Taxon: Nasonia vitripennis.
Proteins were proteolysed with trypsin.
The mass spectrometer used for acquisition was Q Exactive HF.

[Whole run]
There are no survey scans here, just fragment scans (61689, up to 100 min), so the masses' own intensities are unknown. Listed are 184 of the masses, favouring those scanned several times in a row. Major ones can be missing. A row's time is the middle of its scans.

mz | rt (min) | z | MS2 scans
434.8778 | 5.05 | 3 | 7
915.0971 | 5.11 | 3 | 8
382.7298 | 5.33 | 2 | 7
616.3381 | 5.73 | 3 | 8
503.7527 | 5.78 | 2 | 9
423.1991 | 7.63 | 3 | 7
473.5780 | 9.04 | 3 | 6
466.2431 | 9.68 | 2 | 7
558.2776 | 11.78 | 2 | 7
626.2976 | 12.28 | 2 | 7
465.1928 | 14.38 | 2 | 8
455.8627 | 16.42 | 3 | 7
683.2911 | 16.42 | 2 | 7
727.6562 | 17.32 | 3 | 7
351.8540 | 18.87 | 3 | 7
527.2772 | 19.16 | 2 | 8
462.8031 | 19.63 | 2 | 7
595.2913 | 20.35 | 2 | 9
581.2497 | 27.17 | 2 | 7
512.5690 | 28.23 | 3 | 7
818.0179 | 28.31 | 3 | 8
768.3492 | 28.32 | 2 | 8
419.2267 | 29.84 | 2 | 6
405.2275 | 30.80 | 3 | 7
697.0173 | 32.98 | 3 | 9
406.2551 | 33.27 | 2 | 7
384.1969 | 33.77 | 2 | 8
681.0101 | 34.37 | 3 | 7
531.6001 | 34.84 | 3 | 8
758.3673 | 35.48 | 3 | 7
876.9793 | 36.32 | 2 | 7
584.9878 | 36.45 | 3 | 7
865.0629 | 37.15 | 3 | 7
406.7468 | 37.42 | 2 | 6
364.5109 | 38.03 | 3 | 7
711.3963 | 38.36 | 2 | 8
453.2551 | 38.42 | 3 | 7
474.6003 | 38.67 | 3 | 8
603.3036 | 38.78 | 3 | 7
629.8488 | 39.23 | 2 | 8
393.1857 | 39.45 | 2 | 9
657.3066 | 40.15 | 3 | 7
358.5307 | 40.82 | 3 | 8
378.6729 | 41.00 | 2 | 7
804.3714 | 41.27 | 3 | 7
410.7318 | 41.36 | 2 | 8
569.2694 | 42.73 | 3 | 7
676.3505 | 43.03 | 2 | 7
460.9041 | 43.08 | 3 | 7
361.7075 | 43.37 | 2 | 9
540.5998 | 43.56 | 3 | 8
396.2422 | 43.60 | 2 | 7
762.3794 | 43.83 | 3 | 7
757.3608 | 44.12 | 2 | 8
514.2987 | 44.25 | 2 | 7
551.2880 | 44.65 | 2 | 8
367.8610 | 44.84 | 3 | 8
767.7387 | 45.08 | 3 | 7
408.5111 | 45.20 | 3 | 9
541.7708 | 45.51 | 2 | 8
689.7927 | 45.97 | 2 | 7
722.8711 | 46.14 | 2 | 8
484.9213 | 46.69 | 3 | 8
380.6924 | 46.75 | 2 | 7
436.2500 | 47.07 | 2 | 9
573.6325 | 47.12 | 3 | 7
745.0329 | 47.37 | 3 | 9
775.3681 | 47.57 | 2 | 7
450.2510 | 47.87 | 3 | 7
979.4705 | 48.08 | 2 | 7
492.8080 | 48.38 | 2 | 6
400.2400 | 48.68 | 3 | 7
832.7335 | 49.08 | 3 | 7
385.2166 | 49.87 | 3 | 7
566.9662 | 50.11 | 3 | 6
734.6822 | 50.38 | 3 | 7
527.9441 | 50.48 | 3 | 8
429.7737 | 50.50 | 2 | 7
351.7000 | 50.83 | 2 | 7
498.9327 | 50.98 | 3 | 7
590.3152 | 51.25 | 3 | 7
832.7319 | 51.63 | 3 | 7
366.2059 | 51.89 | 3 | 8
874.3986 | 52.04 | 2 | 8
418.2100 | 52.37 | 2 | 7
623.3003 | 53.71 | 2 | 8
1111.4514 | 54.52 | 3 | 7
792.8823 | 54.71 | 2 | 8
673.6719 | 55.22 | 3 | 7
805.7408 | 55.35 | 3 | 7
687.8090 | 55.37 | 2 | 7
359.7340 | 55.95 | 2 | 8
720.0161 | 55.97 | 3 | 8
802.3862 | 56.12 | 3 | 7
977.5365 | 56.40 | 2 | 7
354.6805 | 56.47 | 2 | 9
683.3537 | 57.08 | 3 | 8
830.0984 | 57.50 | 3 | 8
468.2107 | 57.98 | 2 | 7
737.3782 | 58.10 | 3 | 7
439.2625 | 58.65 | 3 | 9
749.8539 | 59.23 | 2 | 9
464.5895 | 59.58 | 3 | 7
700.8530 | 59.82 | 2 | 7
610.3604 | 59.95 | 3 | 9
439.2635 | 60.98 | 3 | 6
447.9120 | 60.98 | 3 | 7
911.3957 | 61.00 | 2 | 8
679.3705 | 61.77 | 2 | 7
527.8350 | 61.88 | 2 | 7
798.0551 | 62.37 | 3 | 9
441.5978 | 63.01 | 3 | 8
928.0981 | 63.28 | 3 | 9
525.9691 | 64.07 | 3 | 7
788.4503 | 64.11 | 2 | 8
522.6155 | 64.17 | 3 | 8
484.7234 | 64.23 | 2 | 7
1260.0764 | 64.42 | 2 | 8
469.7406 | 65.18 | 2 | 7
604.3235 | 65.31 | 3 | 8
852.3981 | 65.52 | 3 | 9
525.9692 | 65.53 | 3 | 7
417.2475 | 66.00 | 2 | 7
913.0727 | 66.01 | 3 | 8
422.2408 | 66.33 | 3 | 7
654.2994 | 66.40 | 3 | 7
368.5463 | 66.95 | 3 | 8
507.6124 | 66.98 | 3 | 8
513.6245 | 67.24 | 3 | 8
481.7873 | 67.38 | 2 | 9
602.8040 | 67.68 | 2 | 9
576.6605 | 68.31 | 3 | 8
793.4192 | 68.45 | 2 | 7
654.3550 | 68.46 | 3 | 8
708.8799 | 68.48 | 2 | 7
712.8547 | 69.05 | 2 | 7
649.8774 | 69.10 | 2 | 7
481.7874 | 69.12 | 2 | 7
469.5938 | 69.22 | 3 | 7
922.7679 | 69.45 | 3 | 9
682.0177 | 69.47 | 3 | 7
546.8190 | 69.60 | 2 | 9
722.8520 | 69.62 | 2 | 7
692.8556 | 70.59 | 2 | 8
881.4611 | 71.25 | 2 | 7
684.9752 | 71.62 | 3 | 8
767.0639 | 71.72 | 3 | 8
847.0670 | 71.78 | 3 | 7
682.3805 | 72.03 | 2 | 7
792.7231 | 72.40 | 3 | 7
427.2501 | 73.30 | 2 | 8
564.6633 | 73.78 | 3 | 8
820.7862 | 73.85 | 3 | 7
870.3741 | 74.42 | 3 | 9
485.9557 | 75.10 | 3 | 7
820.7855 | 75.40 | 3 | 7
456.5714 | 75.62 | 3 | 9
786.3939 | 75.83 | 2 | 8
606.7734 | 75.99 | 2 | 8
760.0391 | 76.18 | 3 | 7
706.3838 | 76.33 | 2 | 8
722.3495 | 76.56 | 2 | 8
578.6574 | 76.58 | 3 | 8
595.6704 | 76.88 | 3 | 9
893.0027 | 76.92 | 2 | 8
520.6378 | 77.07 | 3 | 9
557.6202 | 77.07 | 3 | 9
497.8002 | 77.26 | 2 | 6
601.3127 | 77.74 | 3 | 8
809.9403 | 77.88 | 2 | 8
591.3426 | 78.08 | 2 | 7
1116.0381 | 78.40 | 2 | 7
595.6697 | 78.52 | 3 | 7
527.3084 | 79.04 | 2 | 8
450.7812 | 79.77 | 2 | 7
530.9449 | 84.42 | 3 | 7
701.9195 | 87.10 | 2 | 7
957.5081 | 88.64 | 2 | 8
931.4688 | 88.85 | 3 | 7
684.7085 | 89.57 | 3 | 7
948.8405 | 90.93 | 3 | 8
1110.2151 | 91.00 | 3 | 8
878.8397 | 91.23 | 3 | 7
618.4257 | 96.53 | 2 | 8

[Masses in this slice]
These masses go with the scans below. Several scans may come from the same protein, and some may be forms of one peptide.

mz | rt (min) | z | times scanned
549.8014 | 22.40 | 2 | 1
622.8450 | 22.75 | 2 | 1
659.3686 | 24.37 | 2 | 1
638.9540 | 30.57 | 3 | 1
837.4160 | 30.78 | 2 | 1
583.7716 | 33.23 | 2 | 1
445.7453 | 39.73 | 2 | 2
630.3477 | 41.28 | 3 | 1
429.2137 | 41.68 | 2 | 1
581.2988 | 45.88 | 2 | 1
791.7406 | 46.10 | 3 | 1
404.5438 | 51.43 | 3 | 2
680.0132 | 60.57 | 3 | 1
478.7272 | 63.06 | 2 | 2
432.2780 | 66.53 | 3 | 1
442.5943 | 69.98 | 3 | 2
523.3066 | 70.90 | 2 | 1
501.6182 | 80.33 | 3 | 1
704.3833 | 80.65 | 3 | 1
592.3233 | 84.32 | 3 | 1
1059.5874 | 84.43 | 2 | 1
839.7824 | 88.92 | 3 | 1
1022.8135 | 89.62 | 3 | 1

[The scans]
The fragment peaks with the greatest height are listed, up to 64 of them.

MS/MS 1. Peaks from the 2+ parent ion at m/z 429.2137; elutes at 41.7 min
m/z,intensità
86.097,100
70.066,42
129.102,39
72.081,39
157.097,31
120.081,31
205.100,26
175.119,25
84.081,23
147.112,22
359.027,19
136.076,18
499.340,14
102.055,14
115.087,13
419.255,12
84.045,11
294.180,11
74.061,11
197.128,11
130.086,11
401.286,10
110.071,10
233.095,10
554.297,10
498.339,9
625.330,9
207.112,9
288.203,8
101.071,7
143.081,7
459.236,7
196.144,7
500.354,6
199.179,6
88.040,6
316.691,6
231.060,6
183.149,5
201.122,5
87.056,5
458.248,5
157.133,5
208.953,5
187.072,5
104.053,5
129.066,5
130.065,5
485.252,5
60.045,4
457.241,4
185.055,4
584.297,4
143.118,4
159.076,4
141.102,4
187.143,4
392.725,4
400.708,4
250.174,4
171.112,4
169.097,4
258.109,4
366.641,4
Leading candidate: TMAPYFK (prob. 0.99)
Ion assignments: 70.066: Imm-P | 74.061: a1+ | 84.081: Imm-K-NH3 | 104.053: Imm-M | 120.081: Imm-F | 129.102: y1-H2O+ | 130.086: y1-NH3+ | 136.076: Imm-Y | 147.112: y1+ | 205.100: a2+ | 233.095: b2+ | 294.180: y2+ | 457.241: y3+ | 554.297: y4+ | 625.330: y5+

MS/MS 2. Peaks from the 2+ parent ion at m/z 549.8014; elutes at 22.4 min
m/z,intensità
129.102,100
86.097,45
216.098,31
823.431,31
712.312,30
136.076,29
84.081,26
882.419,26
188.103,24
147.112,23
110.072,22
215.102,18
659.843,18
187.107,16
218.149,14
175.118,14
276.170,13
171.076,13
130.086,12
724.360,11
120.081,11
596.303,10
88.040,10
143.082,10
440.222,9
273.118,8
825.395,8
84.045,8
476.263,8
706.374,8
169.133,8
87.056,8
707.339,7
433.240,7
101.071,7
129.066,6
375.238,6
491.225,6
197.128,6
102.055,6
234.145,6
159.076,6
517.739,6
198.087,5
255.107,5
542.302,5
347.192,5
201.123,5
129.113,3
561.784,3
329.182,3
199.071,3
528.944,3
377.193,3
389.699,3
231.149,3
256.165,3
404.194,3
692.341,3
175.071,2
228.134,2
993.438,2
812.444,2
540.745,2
Leading candidate: FKVQYAQSK (prob. 0.99)
Ion assignments: 84.045: Imm-Q-NH3 | 84.081: Imm-K-NH3 | 101.071: Imm-Q | 120.081: Imm-F | 129.102: y1-H2O+ | 130.086: y1-NH3+ | 136.076: Imm-Y | 147.112: y1+ | 234.145: y2+ | 276.170: b2+ | 375.238: b3+ | 433.240: y4+ | 476.263: y8++ | 491.225: int(QYAQ) | 596.303: y5+ | 707.339: y6-NH3+ | 724.360: y6+ | 823.431: y7+

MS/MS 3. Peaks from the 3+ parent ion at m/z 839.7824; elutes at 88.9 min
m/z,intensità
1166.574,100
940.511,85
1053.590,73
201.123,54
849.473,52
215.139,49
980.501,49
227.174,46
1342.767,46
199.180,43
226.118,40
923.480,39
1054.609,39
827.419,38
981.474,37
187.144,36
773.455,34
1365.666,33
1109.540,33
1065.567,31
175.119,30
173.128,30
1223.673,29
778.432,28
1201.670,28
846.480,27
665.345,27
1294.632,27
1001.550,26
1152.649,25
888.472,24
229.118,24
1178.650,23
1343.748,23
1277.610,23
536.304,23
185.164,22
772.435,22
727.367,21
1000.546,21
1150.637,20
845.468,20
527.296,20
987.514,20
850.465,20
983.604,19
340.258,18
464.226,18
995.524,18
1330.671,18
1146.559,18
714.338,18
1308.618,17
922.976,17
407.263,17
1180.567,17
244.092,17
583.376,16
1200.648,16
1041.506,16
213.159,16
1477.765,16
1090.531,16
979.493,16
Leading candidate: NEGAVKDIILVAQGEMALEEFLK (prob. 0.99)
Ion assignments: 244.092: b2+ | 340.258: int(IIL) | 407.263: y3+ | 527.296: b10++ | 536.304: y4+ | 665.345: y5+ | 714.338: b7+ | 778.432: y6+ | 827.419: b8+ | 849.473: y7+ | 923.480: b9-NH3+ | 940.511: b9+ | 980.501: y8+ | 1053.590: b10+ | 1109.540: y9+ | 1152.649: b11+ | 1166.574: y10+ | 1277.610: y11-NH3+ | 1294.632: y11+ | 1365.666: y12+

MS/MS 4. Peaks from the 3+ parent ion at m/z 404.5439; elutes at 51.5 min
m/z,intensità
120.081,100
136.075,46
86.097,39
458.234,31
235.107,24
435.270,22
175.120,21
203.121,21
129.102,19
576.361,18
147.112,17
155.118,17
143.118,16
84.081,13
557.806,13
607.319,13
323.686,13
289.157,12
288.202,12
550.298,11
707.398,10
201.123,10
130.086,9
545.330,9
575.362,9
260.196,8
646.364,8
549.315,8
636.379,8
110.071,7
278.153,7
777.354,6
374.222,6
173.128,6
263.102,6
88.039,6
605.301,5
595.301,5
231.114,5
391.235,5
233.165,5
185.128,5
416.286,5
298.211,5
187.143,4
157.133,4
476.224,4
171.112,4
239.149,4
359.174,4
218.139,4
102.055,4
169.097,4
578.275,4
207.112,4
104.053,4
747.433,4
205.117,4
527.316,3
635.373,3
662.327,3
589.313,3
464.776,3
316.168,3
Leading candidate: VRSDFGDFIR (prob. 0.99)
Ion assignments: 86.097: Imm-L/I | 88.039: Imm-D | 120.081: b2-NH3++ | 175.120: y1+ | 218.139: y3++ | 239.149: b2-NH3+ | 288.202: y2+ | 435.270: y3+ | 458.234: b4+ | 550.298: y4+ | 589.313: y5-H2O+ | 605.301: b5+ | 607.319: y5+ | 662.327: b6+ | 777.354: b7+

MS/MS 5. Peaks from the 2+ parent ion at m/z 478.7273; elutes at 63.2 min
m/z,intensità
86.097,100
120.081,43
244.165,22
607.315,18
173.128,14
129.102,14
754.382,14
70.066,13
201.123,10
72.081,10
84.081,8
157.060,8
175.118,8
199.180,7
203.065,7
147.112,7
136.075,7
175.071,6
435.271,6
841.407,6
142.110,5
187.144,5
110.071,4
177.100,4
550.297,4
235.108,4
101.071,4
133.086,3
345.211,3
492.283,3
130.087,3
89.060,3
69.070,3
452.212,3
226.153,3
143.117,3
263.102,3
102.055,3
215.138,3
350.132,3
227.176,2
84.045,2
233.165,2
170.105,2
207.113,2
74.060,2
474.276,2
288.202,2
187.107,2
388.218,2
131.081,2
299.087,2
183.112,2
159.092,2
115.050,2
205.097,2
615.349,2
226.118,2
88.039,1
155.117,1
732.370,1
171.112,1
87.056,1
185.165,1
Compared with scan 4, the neutral mass is about 255.17 Da lighter. Shared peaks include scan 4's y1+, y2+, y3+, y4+ and y5+. Shifted by that mass: scan 4's b4+ to 203.065 (b2+ here), b5+ to 350.132 (b3+ here).
Leading candidate: SDFGDFIR (prob. 0.99)
Ion assignments: 86.097: Imm-L/I | 88.039: Imm-D | 120.081: Imm-F | 175.071: a2+ | 175.118: y1+ | 177.100: int(FG-CO) | 203.065: b2+ | 205.097: int(FG) | 235.108: int(DF-CO) | 263.102: int(DF) | 288.202: y2+ | 350.132: b3+ | 435.271: y3+ | 550.297: y4+ | 607.315: y5+ | 754.382: y6+

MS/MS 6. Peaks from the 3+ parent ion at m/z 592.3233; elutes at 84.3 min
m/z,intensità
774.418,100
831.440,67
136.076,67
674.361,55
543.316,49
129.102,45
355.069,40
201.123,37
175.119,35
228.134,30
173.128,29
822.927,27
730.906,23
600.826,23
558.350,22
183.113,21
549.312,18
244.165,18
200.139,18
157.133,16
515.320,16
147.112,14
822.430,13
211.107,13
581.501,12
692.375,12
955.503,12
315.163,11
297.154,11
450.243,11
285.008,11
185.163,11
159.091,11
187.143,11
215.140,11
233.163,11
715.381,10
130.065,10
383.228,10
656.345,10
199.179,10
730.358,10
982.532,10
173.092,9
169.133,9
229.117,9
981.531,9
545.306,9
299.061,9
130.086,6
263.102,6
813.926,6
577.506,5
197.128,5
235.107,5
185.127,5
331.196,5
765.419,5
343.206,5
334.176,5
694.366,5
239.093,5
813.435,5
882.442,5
Leading candidate: INSLFDIWIDVQRR (prob. 0.99)
Ion assignments: 159.091: Imm-W | 173.128: int(SL-CO) | 175.119: y1+ | 183.113: int(SL-H2O) | 200.139: a2+ | 201.123: int(SL) | 211.107: b2-NH3+ | 228.134: b2+ | 229.117: int(DI) | 235.107: int(FD-CO) | 263.102: int(FD) | 297.154: b3-H2O+ | 315.163: b3+ | 543.316: y8++ | 558.350: y4+ | 600.826: y9++ | 656.345: y5-NH3+ | 674.361: y10++ | 730.906: y11++ | 765.419: y12-H2O++ | 774.418: y12++ | 822.430: y13-H2O++ | 822.927: y13-NH3++ | 831.440: y13++ | 955.503: y7-NH3+

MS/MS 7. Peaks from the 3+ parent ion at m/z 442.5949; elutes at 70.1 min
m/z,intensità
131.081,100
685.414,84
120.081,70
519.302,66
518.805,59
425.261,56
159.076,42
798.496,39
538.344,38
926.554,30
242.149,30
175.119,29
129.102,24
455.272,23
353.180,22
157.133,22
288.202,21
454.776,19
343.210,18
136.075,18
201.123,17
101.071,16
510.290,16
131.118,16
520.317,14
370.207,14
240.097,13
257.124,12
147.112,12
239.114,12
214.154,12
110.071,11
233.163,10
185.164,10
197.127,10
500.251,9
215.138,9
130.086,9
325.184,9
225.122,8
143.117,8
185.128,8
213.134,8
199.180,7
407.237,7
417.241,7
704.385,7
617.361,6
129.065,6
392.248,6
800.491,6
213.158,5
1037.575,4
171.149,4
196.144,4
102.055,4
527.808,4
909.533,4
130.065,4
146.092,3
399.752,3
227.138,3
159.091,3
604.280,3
Leading candidate: SAIQQIFIHLR (prob. 0.99)
Ion assignments: 101.071: Imm-Q | 110.071: Imm-H | 120.081: Imm-F | 131.081: a2+ | 157.133: int(AI-CO) | 159.076: b2+ | 175.119: y1+ | 185.128: int(AI) | 213.134: y3++ | 214.154: int(IQ-CO) | 242.149: int(IQ) | 257.124: int(QQ) | 288.202: y2+ | 343.210: y5++ | 370.207: int(IQQ) | 399.752: y6++ | 425.261: y3+ | 455.272: y7-NH3++ | 519.302: y8-NH3++ | 527.808: y8++ | 538.344: y4+ | 685.414: y5+ | 798.496: y6+ | 909.533: y7-NH3+ | 926.554: y7+

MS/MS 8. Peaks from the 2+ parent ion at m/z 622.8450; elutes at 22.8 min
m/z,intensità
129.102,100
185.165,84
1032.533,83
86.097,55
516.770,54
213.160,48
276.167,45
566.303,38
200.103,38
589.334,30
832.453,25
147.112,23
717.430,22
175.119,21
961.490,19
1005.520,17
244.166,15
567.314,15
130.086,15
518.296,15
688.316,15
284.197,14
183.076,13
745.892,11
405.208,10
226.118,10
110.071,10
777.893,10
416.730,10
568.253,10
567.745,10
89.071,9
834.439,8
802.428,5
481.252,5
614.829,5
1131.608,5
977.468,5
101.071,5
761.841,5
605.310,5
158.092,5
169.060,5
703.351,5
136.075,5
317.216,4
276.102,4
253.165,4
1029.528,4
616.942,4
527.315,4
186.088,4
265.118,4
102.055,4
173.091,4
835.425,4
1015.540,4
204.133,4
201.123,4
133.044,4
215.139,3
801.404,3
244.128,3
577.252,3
Leading candidate: IVAEDKAIETR (prob. 0.99)
Ion assignments: 86.097: Imm-L/I | 102.055: Imm-E | 158.092: y1-NH3+ | 175.119: y1+ | 185.165: a2+ | 213.160: b2+ | 244.128: int(DK) | 276.167: y2+ | 284.197: b3+ | 405.208: y3+ | 416.730: y7++ | 481.252: y8++ | 516.770: y9++ | 518.296: y4+ | 566.303: y10++ | 589.334: y5+ | 717.430: y6+ | 832.453: y7+ | 961.490: y8+ | 1032.533: y9+ | 1131.608: y10+

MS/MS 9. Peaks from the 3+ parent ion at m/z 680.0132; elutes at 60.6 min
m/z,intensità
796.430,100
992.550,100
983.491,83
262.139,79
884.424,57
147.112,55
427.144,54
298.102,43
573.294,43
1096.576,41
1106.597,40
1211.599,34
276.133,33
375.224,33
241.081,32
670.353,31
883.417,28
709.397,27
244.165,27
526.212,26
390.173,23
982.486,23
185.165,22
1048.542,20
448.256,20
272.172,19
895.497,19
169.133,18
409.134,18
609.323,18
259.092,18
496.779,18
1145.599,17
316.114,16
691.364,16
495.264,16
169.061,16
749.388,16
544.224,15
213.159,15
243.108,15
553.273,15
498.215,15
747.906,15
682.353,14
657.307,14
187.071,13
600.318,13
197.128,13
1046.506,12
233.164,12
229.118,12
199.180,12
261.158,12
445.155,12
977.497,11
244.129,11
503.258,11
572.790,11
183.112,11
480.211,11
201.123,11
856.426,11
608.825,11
Leading candidate: EGEEVIFQNPVSTINHPK (prob. 0.99)
Ion assignments: 147.112: y1+ | 169.061: b2-H2O+ | 169.133: int(PV-CO) | 185.165: int(VI-CO) | 187.071: b2+ | 197.128: int(PV) | 201.123: int(EV-CO) | 213.159: int(VI) | 229.118: int(EV) | 233.164: int(IF-CO) | 241.081: int(EE-H2O) | 243.108: int(QN) | 244.165: y2+ | 259.092: int(EE) | 261.158: int(IF) | 276.133: int(FQ) | 298.102: b3-H2O+ | 316.114: b3+ | 427.144: b4-H2O+ | 445.155: b4+ | 448.256: y8++ | 495.264: y4+ | 496.779: y9++ | 503.258: int(IFQN) | 526.212: b5-H2O+ | 544.224: b5+ | 608.825: y11-H2O++ | 657.307: b6+ | 682.353: y12-H2O++ | 691.364: y12++ | 709.397: y6+ | 747.906: y13++ | 796.430: y7+ | 895.497: y8+ | 992.550: y9+ | 1106.597: y10+

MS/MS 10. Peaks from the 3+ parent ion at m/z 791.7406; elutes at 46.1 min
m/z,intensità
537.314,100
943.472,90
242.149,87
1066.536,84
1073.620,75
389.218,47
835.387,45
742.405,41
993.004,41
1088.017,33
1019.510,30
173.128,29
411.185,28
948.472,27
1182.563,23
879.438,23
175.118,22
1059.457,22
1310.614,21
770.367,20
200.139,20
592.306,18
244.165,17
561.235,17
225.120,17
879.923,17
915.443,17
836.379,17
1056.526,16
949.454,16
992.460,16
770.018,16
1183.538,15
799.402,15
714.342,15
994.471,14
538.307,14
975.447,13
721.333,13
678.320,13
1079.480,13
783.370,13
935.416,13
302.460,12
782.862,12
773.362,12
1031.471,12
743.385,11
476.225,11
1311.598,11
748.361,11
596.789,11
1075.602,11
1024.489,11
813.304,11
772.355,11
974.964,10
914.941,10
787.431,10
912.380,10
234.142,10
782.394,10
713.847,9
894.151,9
Leading candidate: IQFVGAC[Carbamidomethyl]NPPTDPGRKPLSYR (prob. 0.90)
Ion assignments: 175.118: y1+ | 225.120: b2-NH3+ | 242.149: b2+ | 389.218: b3+ | 411.185: int(PPTD) | 537.314: y9++ | 742.405: y13++ | 879.438: y15++ | 943.472: y17++ | 993.004: y18++ | 1066.536: y19++ | 1073.620: y9+

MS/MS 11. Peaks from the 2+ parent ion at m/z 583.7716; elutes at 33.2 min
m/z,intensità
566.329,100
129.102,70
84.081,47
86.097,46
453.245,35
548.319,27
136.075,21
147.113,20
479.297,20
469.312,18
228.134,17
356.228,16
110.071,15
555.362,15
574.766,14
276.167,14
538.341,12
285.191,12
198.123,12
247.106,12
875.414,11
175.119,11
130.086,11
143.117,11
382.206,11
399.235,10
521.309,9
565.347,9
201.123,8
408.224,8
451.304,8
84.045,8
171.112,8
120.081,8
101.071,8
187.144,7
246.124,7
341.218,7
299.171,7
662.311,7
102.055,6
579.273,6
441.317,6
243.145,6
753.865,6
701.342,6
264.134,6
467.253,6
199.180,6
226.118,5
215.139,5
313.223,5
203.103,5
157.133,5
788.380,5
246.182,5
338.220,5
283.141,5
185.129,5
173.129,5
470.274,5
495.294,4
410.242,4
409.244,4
Leading candidate: QYSSYEYVK (prob. 0.90)
Ion assignments: 84.045: Imm-E-H2O | 84.081: Imm-K-NH3 | 101.071: a1+ | 102.055: Imm-E | 129.102: y1-H2O+ | 130.086: y1-NH3+ | 136.075: Imm-Y | 147.113: y1+ | 246.182: y2+ | 264.134: a2+ | 409.244: y3+ | 574.766: precursor-H2O++ | 701.342: y5+ | 788.380: y6+ | 875.414: y7+

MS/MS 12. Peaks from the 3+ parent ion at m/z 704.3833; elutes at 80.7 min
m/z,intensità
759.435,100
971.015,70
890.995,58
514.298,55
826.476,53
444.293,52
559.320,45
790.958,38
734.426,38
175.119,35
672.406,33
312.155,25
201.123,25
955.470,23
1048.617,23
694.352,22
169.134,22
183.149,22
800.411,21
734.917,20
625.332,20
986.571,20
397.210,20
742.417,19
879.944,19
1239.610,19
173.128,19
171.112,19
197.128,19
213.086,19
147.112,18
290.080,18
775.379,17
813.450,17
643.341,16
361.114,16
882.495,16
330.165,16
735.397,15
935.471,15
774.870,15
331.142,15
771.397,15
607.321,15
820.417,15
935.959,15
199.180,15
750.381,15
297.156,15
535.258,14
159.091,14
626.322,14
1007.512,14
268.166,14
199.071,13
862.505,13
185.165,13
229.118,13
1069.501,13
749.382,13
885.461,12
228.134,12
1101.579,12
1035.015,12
Leading candidate: GIC[Carbamidomethyl]EAIRPLDNLSIDGLVR (prob. 0.99)
Ion assignments: 171.112: b2+ | 173.128: int(LS-CO) | 175.119: y1+ | 201.123: int(LS) | 228.134: int(NL) | 229.118: int(LD) | 290.080: int(C[Carbamidomethyl]E) | 331.142: b3+ | 444.293: y4+ | 559.320: y5+ | 672.406: y6+ | 734.426: y13++ | 742.417: y7-NH3+ | 759.435: y7+ | 790.958: y14++ | 800.411: b7+ | 826.476: y15++ | 882.495: y16-NH3++ | 890.995: y16++ | 971.015: y17++ | 986.571: y9+ | 1101.579: y10+ | 1239.610: b11+

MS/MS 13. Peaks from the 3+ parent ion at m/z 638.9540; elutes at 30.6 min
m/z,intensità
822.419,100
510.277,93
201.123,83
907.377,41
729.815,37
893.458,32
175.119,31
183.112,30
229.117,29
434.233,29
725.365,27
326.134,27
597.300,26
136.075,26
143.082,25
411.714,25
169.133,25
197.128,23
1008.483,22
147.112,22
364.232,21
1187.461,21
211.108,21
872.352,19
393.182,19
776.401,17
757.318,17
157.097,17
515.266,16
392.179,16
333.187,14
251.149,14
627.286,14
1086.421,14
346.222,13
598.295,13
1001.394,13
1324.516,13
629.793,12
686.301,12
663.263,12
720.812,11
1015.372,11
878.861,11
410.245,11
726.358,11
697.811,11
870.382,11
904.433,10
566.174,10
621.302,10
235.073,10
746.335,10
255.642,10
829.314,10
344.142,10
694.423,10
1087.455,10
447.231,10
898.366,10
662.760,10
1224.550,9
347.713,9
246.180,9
Leading candidate: EVDLSM[Oxidation]DTDAPSQPTHR (prob. 0.99)
Ion assignments: 175.119: y1+ | 201.123: a2+ | 211.108: b2-H2O+ | 229.117: b2+ | 235.073: int(SM[Oxidation]) | 255.642: y4++ | 326.134: b3-H2O+ | 344.142: b3+ | 411.714: y7++ | 447.231: y8++ | 510.277: y4+ | 621.302: y5-NH3+ | 686.301: y12++ | 697.811: y13-CH4SO++ | 720.812: y13-H2O++ | 725.365: y6+ | 729.815: y13++ | 822.419: y7+ | 893.458: y8+ | 907.377: b8+ | 1008.483: y9+ | 1224.550: y11+

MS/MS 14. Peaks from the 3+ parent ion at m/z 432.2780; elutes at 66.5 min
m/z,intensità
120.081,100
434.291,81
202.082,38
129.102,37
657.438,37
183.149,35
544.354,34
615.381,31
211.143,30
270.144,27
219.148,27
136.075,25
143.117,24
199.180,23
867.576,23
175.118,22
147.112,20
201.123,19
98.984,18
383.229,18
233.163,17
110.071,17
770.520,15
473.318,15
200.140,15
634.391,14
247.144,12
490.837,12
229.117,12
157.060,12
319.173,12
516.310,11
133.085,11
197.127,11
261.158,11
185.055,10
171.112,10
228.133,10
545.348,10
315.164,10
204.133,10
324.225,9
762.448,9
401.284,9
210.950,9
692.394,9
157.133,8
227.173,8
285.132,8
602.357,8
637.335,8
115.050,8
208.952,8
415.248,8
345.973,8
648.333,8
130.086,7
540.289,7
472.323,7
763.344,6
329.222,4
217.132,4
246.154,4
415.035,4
Leading candidate: SNIIPLIAGLRK (prob. 0.99)
Ion assignments: 129.102: y1-H2O+ | 130.086: y1-NH3+ | 147.112: y1+ | 185.055: b2-NH3+ | 200.140: y3-NH3++ | 202.082: b2+ | 315.164: b3+ | 324.225: int(IIP) | 329.222: y6++ | 434.291: y8++ | 473.318: y4+ | 490.837: y9++ | 544.354: y5+ | 657.438: y6+ | 770.520: y7+ | 867.576: y8+

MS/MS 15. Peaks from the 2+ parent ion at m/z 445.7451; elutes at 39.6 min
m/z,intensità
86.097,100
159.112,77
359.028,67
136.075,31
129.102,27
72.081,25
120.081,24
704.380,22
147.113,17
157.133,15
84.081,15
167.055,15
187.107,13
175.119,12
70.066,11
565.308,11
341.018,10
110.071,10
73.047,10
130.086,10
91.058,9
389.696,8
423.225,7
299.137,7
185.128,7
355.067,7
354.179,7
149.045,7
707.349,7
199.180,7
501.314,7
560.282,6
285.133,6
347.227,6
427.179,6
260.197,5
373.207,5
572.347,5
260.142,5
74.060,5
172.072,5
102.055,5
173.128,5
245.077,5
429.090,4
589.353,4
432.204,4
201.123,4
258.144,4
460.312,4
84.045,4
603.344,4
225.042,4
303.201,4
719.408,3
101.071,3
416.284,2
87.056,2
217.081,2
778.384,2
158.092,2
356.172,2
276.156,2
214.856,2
Leading candidate: SVDELSLK (prob. 0.99)
Ion assignments: 72.081: Imm-V | 84.045: Imm-E-H2O | 84.081: Imm-K-NH3 | 86.097: Imm-L/I | 102.055: Imm-E | 129.102: y1-H2O+ | 130.086: y1-NH3+ | 147.113: y1+ | 159.112: a2+ | 187.107: b2+ | 260.197: y2+ | 347.227: y3+ | 460.312: y4+ | 589.353: y5+ | 704.380: y6+

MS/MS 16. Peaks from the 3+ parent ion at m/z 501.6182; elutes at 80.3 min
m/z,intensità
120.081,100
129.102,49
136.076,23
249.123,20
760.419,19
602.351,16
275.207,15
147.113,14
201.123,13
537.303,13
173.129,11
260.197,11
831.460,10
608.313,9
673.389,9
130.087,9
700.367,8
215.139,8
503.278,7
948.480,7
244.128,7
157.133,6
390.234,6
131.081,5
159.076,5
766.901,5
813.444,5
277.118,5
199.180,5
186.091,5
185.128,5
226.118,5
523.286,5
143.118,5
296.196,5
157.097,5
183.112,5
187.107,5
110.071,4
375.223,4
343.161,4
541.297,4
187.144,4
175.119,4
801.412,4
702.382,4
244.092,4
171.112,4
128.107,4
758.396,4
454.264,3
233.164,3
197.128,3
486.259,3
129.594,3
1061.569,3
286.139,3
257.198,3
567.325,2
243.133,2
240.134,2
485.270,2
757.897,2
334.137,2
Leading candidate: VTLASSLASAVQDIK (prob. 0.99)
Ion assignments: 129.102: y1-H2O+ | 130.087: y1-NH3+ | 147.113: y1+ | 173.129: a2+ | 183.112: b2-H2O+ | 201.123: b2+ | 260.197: y2+ | 296.196: b3-H2O+ | 343.161: int(VQD) | 375.223: y3+ | 454.264: b5-H2O+ | 485.270: y4-H2O+ | 486.259: y4-NH3+ | 503.278: y4+ | 541.297: b6-H2O+ | 602.351: y5+ | 673.389: y6+ | 702.382: y14++ | 760.419: y7+ | 813.444: y8-H2O+ | 831.460: y8+

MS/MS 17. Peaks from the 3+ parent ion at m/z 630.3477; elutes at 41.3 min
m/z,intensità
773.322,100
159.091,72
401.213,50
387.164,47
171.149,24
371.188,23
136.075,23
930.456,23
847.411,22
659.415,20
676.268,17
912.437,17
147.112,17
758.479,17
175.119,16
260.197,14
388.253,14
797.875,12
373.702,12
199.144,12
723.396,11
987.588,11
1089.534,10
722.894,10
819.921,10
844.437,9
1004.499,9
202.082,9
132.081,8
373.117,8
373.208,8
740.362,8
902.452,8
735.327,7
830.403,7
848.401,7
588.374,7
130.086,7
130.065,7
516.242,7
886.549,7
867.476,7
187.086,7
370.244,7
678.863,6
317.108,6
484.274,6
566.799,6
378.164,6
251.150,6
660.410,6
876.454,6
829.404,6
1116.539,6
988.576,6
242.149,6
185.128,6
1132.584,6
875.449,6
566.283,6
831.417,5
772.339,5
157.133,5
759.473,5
Leading candidate: RKDTC[Carbamidomethyl]IQTQVASLQLK (prob. 0.90)
Ion assignments: 130.086: y1-NH3+ | 147.112: y1+ | 260.197: y2+ | 370.244: y3-H2O+ | 388.253: y3+ | 566.283: b9++ | 588.374: y5+ | 659.415: y6+ | 758.479: y7+ | 886.549: y8+ | 902.452: b7+ | 987.588: y9+
Probable co-eluting peptide: AGSAGKIDETWPC[Carbamidomethyl]DPER, 3+, precursor 630.29. Ions: 175.119: y1+ | 401.213: y3+ | 516.242: y4+ | 773.322: y6+ | 829.404: b9+ | 930.456: b10+ | 1116.539: b11+

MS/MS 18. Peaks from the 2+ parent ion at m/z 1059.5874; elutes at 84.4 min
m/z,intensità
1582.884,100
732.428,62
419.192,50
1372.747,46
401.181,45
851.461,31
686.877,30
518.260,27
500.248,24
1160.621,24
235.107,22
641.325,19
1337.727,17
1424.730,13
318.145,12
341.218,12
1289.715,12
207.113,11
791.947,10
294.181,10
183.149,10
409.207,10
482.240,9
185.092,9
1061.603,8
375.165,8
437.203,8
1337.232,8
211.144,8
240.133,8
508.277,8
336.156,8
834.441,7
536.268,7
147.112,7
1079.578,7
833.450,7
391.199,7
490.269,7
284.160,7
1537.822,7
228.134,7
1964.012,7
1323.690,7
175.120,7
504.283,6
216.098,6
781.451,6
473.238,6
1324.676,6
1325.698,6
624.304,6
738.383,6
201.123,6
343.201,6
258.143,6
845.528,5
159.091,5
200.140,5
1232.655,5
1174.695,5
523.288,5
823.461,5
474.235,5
Leading candidate: SFTTVPLPSQTNIPIIDFK (prob. 0.90)
Ion assignments: 147.112: y1+ | 183.149: int(PL-CO) | 185.092: int(PS) | 200.140: int(NI-CO) | 201.123: int(TV) | 207.113: a2+ | 211.144: int(PL) | 216.098: int(SQ) | 228.134: int(NI) | 235.107: b2+ | 294.181: y2+ | 318.145: b3-H2O+ | 336.156: b3+ | 391.199: y3-H2O+ | 409.207: y3+ | 419.192: b4-H2O+ | 437.203: b4+ | 504.283: y4-H2O+ | 508.277: a5+ | 518.260: b5-H2O+ | 523.288: int(PLPSQ) | 536.268: b5+ | 641.325: int(PSQTNI) | 686.877: y12++ | 732.428: y6+ | 791.947: y14++ | 1372.747: y12+ | 1582.884: y14+

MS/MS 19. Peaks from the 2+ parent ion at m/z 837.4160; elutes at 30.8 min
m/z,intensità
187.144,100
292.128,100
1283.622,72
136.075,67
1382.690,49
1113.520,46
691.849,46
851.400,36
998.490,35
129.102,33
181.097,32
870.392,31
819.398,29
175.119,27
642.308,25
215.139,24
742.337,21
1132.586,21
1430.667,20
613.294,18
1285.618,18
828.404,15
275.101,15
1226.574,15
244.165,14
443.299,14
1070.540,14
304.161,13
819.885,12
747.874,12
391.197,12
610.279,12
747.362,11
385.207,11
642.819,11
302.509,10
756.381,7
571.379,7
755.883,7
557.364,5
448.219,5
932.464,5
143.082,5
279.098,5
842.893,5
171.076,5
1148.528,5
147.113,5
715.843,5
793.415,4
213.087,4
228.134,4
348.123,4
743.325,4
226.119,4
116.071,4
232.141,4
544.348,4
Leading candidate: YQVGLDKQESSTYR (prob. 0.90)
Ion assignments: 136.075: Imm-Y | 175.119: y1+ | 228.134: int(QV) | 275.101: b2-NH3+ | 292.128: b2+ | 385.207: int(VGLD) | 391.197: b3+ | 448.219: b4+ | 613.294: y5+ | 642.308: y11++ | 691.849: y12++ | 742.337: y6+ | 747.362: y13-NH3++ | 755.883: y13++ | 756.381: y13++ isotope | 828.404: precursor-H2O++ | 870.392: y7+ | 998.490: y8+ | 1113.520: y9+ | 1283.622: y11+ | 1382.690: y12+

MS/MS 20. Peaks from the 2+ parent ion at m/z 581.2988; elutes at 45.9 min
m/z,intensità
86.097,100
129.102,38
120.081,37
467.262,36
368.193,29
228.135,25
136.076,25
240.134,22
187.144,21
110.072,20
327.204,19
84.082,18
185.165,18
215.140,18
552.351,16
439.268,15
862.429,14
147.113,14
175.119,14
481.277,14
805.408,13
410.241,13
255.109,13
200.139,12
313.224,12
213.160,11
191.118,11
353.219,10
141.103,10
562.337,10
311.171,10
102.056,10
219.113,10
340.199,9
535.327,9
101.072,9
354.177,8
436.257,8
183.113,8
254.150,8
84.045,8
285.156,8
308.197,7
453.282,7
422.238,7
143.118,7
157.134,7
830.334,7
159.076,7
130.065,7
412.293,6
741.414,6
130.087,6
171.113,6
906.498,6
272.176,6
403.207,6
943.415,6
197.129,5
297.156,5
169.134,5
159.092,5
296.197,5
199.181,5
Leading candidate: IWTQIDETR (prob. 0.90)
Ion assignments: 84.045: Imm-E-H2O | 86.097: Imm-L/I | 101.072: Imm-Q | 102.056: Imm-E | 159.092: Imm-W | 175.119: y1+ | 272.176: a2+ | 862.429: y7+

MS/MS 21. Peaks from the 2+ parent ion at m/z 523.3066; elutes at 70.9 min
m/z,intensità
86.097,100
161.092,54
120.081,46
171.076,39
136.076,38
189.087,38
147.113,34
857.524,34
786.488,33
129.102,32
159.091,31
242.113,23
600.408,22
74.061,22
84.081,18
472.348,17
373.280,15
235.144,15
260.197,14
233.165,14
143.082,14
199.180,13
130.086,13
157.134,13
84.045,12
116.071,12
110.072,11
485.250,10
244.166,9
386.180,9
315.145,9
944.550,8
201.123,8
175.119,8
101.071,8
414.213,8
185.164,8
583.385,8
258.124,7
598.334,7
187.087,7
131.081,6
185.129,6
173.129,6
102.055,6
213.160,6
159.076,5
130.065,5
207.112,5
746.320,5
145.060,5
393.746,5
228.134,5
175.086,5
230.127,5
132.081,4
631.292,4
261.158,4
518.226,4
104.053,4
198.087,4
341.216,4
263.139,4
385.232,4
Leading candidate: TSAWQVLLK (prob. 0.99)
Ion assignments: 74.061: a1+ | 84.045: Imm-Q-NH3 | 84.081: Imm-K-NH3 | 86.097: Imm-L/I | 101.071: Imm-Q | 129.102: y1-H2O+ | 130.086: y1-NH3+ | 131.081: int(SA-CO) | 147.113: y1+ | 159.076: int(SA) | 159.091: Imm-W | 161.092: a2+ | 171.076: b2-H2O+ | 185.164: int(VL-CO) | 189.087: b2+ | 213.160: int(VL) | 228.134: int(QV) | 230.127: int(AW-CO) | 242.113: b3-H2O+ | 258.124: int(AW) | 260.197: y2+ | 315.145: int(WQ) | 341.216: int(QVL) | 373.280: y3+ | 385.232: y6-NH3++ | 386.180: int(AWQ) | 393.746: y6++ | 414.213: int(WQV) | 472.348: y4+ | 485.250: int(AWQV) | 583.385: y5-NH3+ | 600.408: y5+ | 786.488: y6+ | 857.524: y7+ | 944.550: y8+

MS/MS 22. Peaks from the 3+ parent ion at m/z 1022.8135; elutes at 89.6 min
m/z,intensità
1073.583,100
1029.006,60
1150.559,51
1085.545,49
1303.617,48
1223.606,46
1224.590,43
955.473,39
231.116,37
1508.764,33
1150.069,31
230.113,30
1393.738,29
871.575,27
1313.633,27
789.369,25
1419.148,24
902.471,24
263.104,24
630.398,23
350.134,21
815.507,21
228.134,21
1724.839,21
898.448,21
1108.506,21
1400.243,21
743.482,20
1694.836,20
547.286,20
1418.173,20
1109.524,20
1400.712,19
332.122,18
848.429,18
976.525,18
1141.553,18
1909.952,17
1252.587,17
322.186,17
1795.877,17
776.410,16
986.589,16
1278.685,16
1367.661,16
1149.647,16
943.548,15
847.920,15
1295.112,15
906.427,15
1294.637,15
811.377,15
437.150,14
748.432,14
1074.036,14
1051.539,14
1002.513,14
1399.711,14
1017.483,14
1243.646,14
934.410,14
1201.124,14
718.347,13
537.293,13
Leading candidate: VMTQC[Carbamidomethyl]FELFNTWDDEYDKLTQLLR isolated at M+1 (prob. 0.95)
Ion assignments: 230.113: int(TQ) | 231.116: b2+ | 437.150: int(C[Carbamidomethyl]FE) | 630.398: y5+ | 743.482: y6+ | 847.920: y13++ | 848.429: y13++ isotope | 871.575: y7+ | 898.448: y14++ | 955.473: y15++ | 986.589: y8+ | 1029.006: y16++ | 1085.545: y17++ | 1141.553: y18-NH3++ | 1149.647: y9+ | 1150.069: y18++ | 1223.606: y19++ | 1295.112: y20-NH3++ | 1303.617: y20++ | 1367.661: y21++ | 1393.738: y11+ | 1418.173: y22++ | 1508.764: y12+ | 1694.836: y13+ | 1795.877: y14+ | 1909.952: y15+

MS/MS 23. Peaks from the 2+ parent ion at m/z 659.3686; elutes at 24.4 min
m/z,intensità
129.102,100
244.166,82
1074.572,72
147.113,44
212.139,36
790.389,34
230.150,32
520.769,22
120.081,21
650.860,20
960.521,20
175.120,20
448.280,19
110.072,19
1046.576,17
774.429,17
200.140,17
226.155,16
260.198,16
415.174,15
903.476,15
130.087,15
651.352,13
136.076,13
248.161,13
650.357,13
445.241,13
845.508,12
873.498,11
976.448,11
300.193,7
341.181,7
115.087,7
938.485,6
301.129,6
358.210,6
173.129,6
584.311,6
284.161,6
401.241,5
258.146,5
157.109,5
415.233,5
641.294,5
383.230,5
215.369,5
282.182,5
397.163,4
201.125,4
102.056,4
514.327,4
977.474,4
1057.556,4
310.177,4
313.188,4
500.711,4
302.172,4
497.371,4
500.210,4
Leading candidate: RLIYNNVSNPK (prob. 0.99)
Ion assignments: 129.102: y1-H2O+ | 130.087: y1-NH3+ | 136.076: Imm-Y | 147.113: y1+ | 226.155: y2-H2O+ | 244.166: y2+ | 341.181: y3-NH3+ | 358.210: y3+ | 445.241: y4+ | 650.860: precursor-NH3++ | 774.429: b6+ | 873.498: b7+ | 960.521: b8+ | 1046.576: a9+ | 1074.572: b9+

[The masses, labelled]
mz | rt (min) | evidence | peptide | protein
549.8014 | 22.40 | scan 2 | FKVQYAQSK | Dynein heavy chain, cytoplasmic (A0A7M7QMQ3)
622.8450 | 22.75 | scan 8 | IVAEDKAIETR | Dynein heavy chain, cytoplasmic (A0A7M7QMQ3)
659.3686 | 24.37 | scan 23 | RLIYNNVSNPK | Dynein heavy chain, cytoplasmic (A0A7M7QMQ3)
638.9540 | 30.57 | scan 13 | EVDLSM[Oxidation]DTDAPSQPTHR | Dynein heavy chain, cytoplasmic (A0A7M7QMQ3)
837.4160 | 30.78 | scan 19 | YQVGLDKQESSTYR | Dynein heavy chain, cytoplasmic (A0A7M7QMQ3)
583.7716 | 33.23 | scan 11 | QYSSYEYVK | Dynein heavy chain, cytoplasmic (A0A7M7QMQ3)
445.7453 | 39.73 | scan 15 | SVDELSLK | Dynein heavy chain, cytoplasmic (A0A7M7QMQ3)
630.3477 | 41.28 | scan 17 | RKDTC[Carbamidomethyl]IQTQVASLQLK | Dynein heavy chain, cytoplasmic (A0A7M7QMQ3)
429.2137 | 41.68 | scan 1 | TMAPYFK | Dynein heavy chain, cytoplasmic (A0A7M7QMQ3)
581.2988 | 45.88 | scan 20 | IWTQIDETR | Dynein heavy chain, cytoplasmic (A0A7M7QMQ3)
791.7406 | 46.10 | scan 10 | IQFVGAC[Carbamidomethyl]NPPTDPGRKPLSYR | Dynein heavy chain, cytoplasmic (A0A7M7QMQ3)
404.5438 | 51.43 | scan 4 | VRSDFGDFIR | Dynein heavy chain, cytoplasmic (A0A7M7QMQ3)
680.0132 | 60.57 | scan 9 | EGEEVIFQNPVSTINHPK | Dynein heavy chain, cytoplasmic (A0A7M7QMQ3)
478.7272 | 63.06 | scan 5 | SDFGDFIR | Dynein heavy chain, cytoplasmic (A0A7M7QMQ3)
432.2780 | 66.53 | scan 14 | SNIIPLIAGLRK | Dynein heavy chain, cytoplasmic (A0A7M7QMQ3)
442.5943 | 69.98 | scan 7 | SAIQQIFIHLR | Dynein heavy chain, cytoplasmic (A0A7M7QMQ3)
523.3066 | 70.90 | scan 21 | TSAWQVLLK | Dynein heavy chain, cytoplasmic (A0A7M7QMQ3)
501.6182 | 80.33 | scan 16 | VTLASSLASAVQDIK | Dynein heavy chain, cytoplasmic (A0A7M7QMQ3)
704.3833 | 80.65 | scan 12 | GIC[Carbamidomethyl]EAIRPLDNLSIDGLVR | Dynein heavy chain, cytoplasmic (A0A7M7QMQ3)
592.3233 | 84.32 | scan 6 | INSLFDIWIDVQRR | Dynein heavy chain, cytoplasmic (A0A7M7QMQ3)
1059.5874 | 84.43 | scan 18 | SFTTVPLPSQTNIPIIDFK | Dynein heavy chain, cytoplasmic (A0A7M7QMQ3)
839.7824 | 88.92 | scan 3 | NEGAVKDIILVAQGEMALEEFLK | Dynein heavy chain, cytoplasmic (A0A7M7QMQ3)
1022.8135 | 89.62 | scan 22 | VMTQC[Carbamidomethyl]FELFNTWDDEYDKLTQLLR isolated at M+1 | Dynein heavy chain, cytoplasmic (A0A7M7QMQ3)

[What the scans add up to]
- Scans 1, 2, 3, 4, 5, 6, 7, 8, 9, 10, 11, 12, 13, 14, 15, 16, 17, 18, 19, 20, 21, 22 and 23: 23 peptides of Dynein heavy chain, cytoplasmic (A0A7M7QMQ3). These scans cover residues 164-170, 363-373, 420-443, 627-635, 803-814, 888-895, 936-952, 1008-1021, 1228-1254, 1340-1348, 1380-1388, 1443-1465, 1531-1544, 1681-1698, 1712-1726, 1824-1834, 2229-2237, 2505-2533, 2701-2721 and 2800-2818 of its 4650 residues.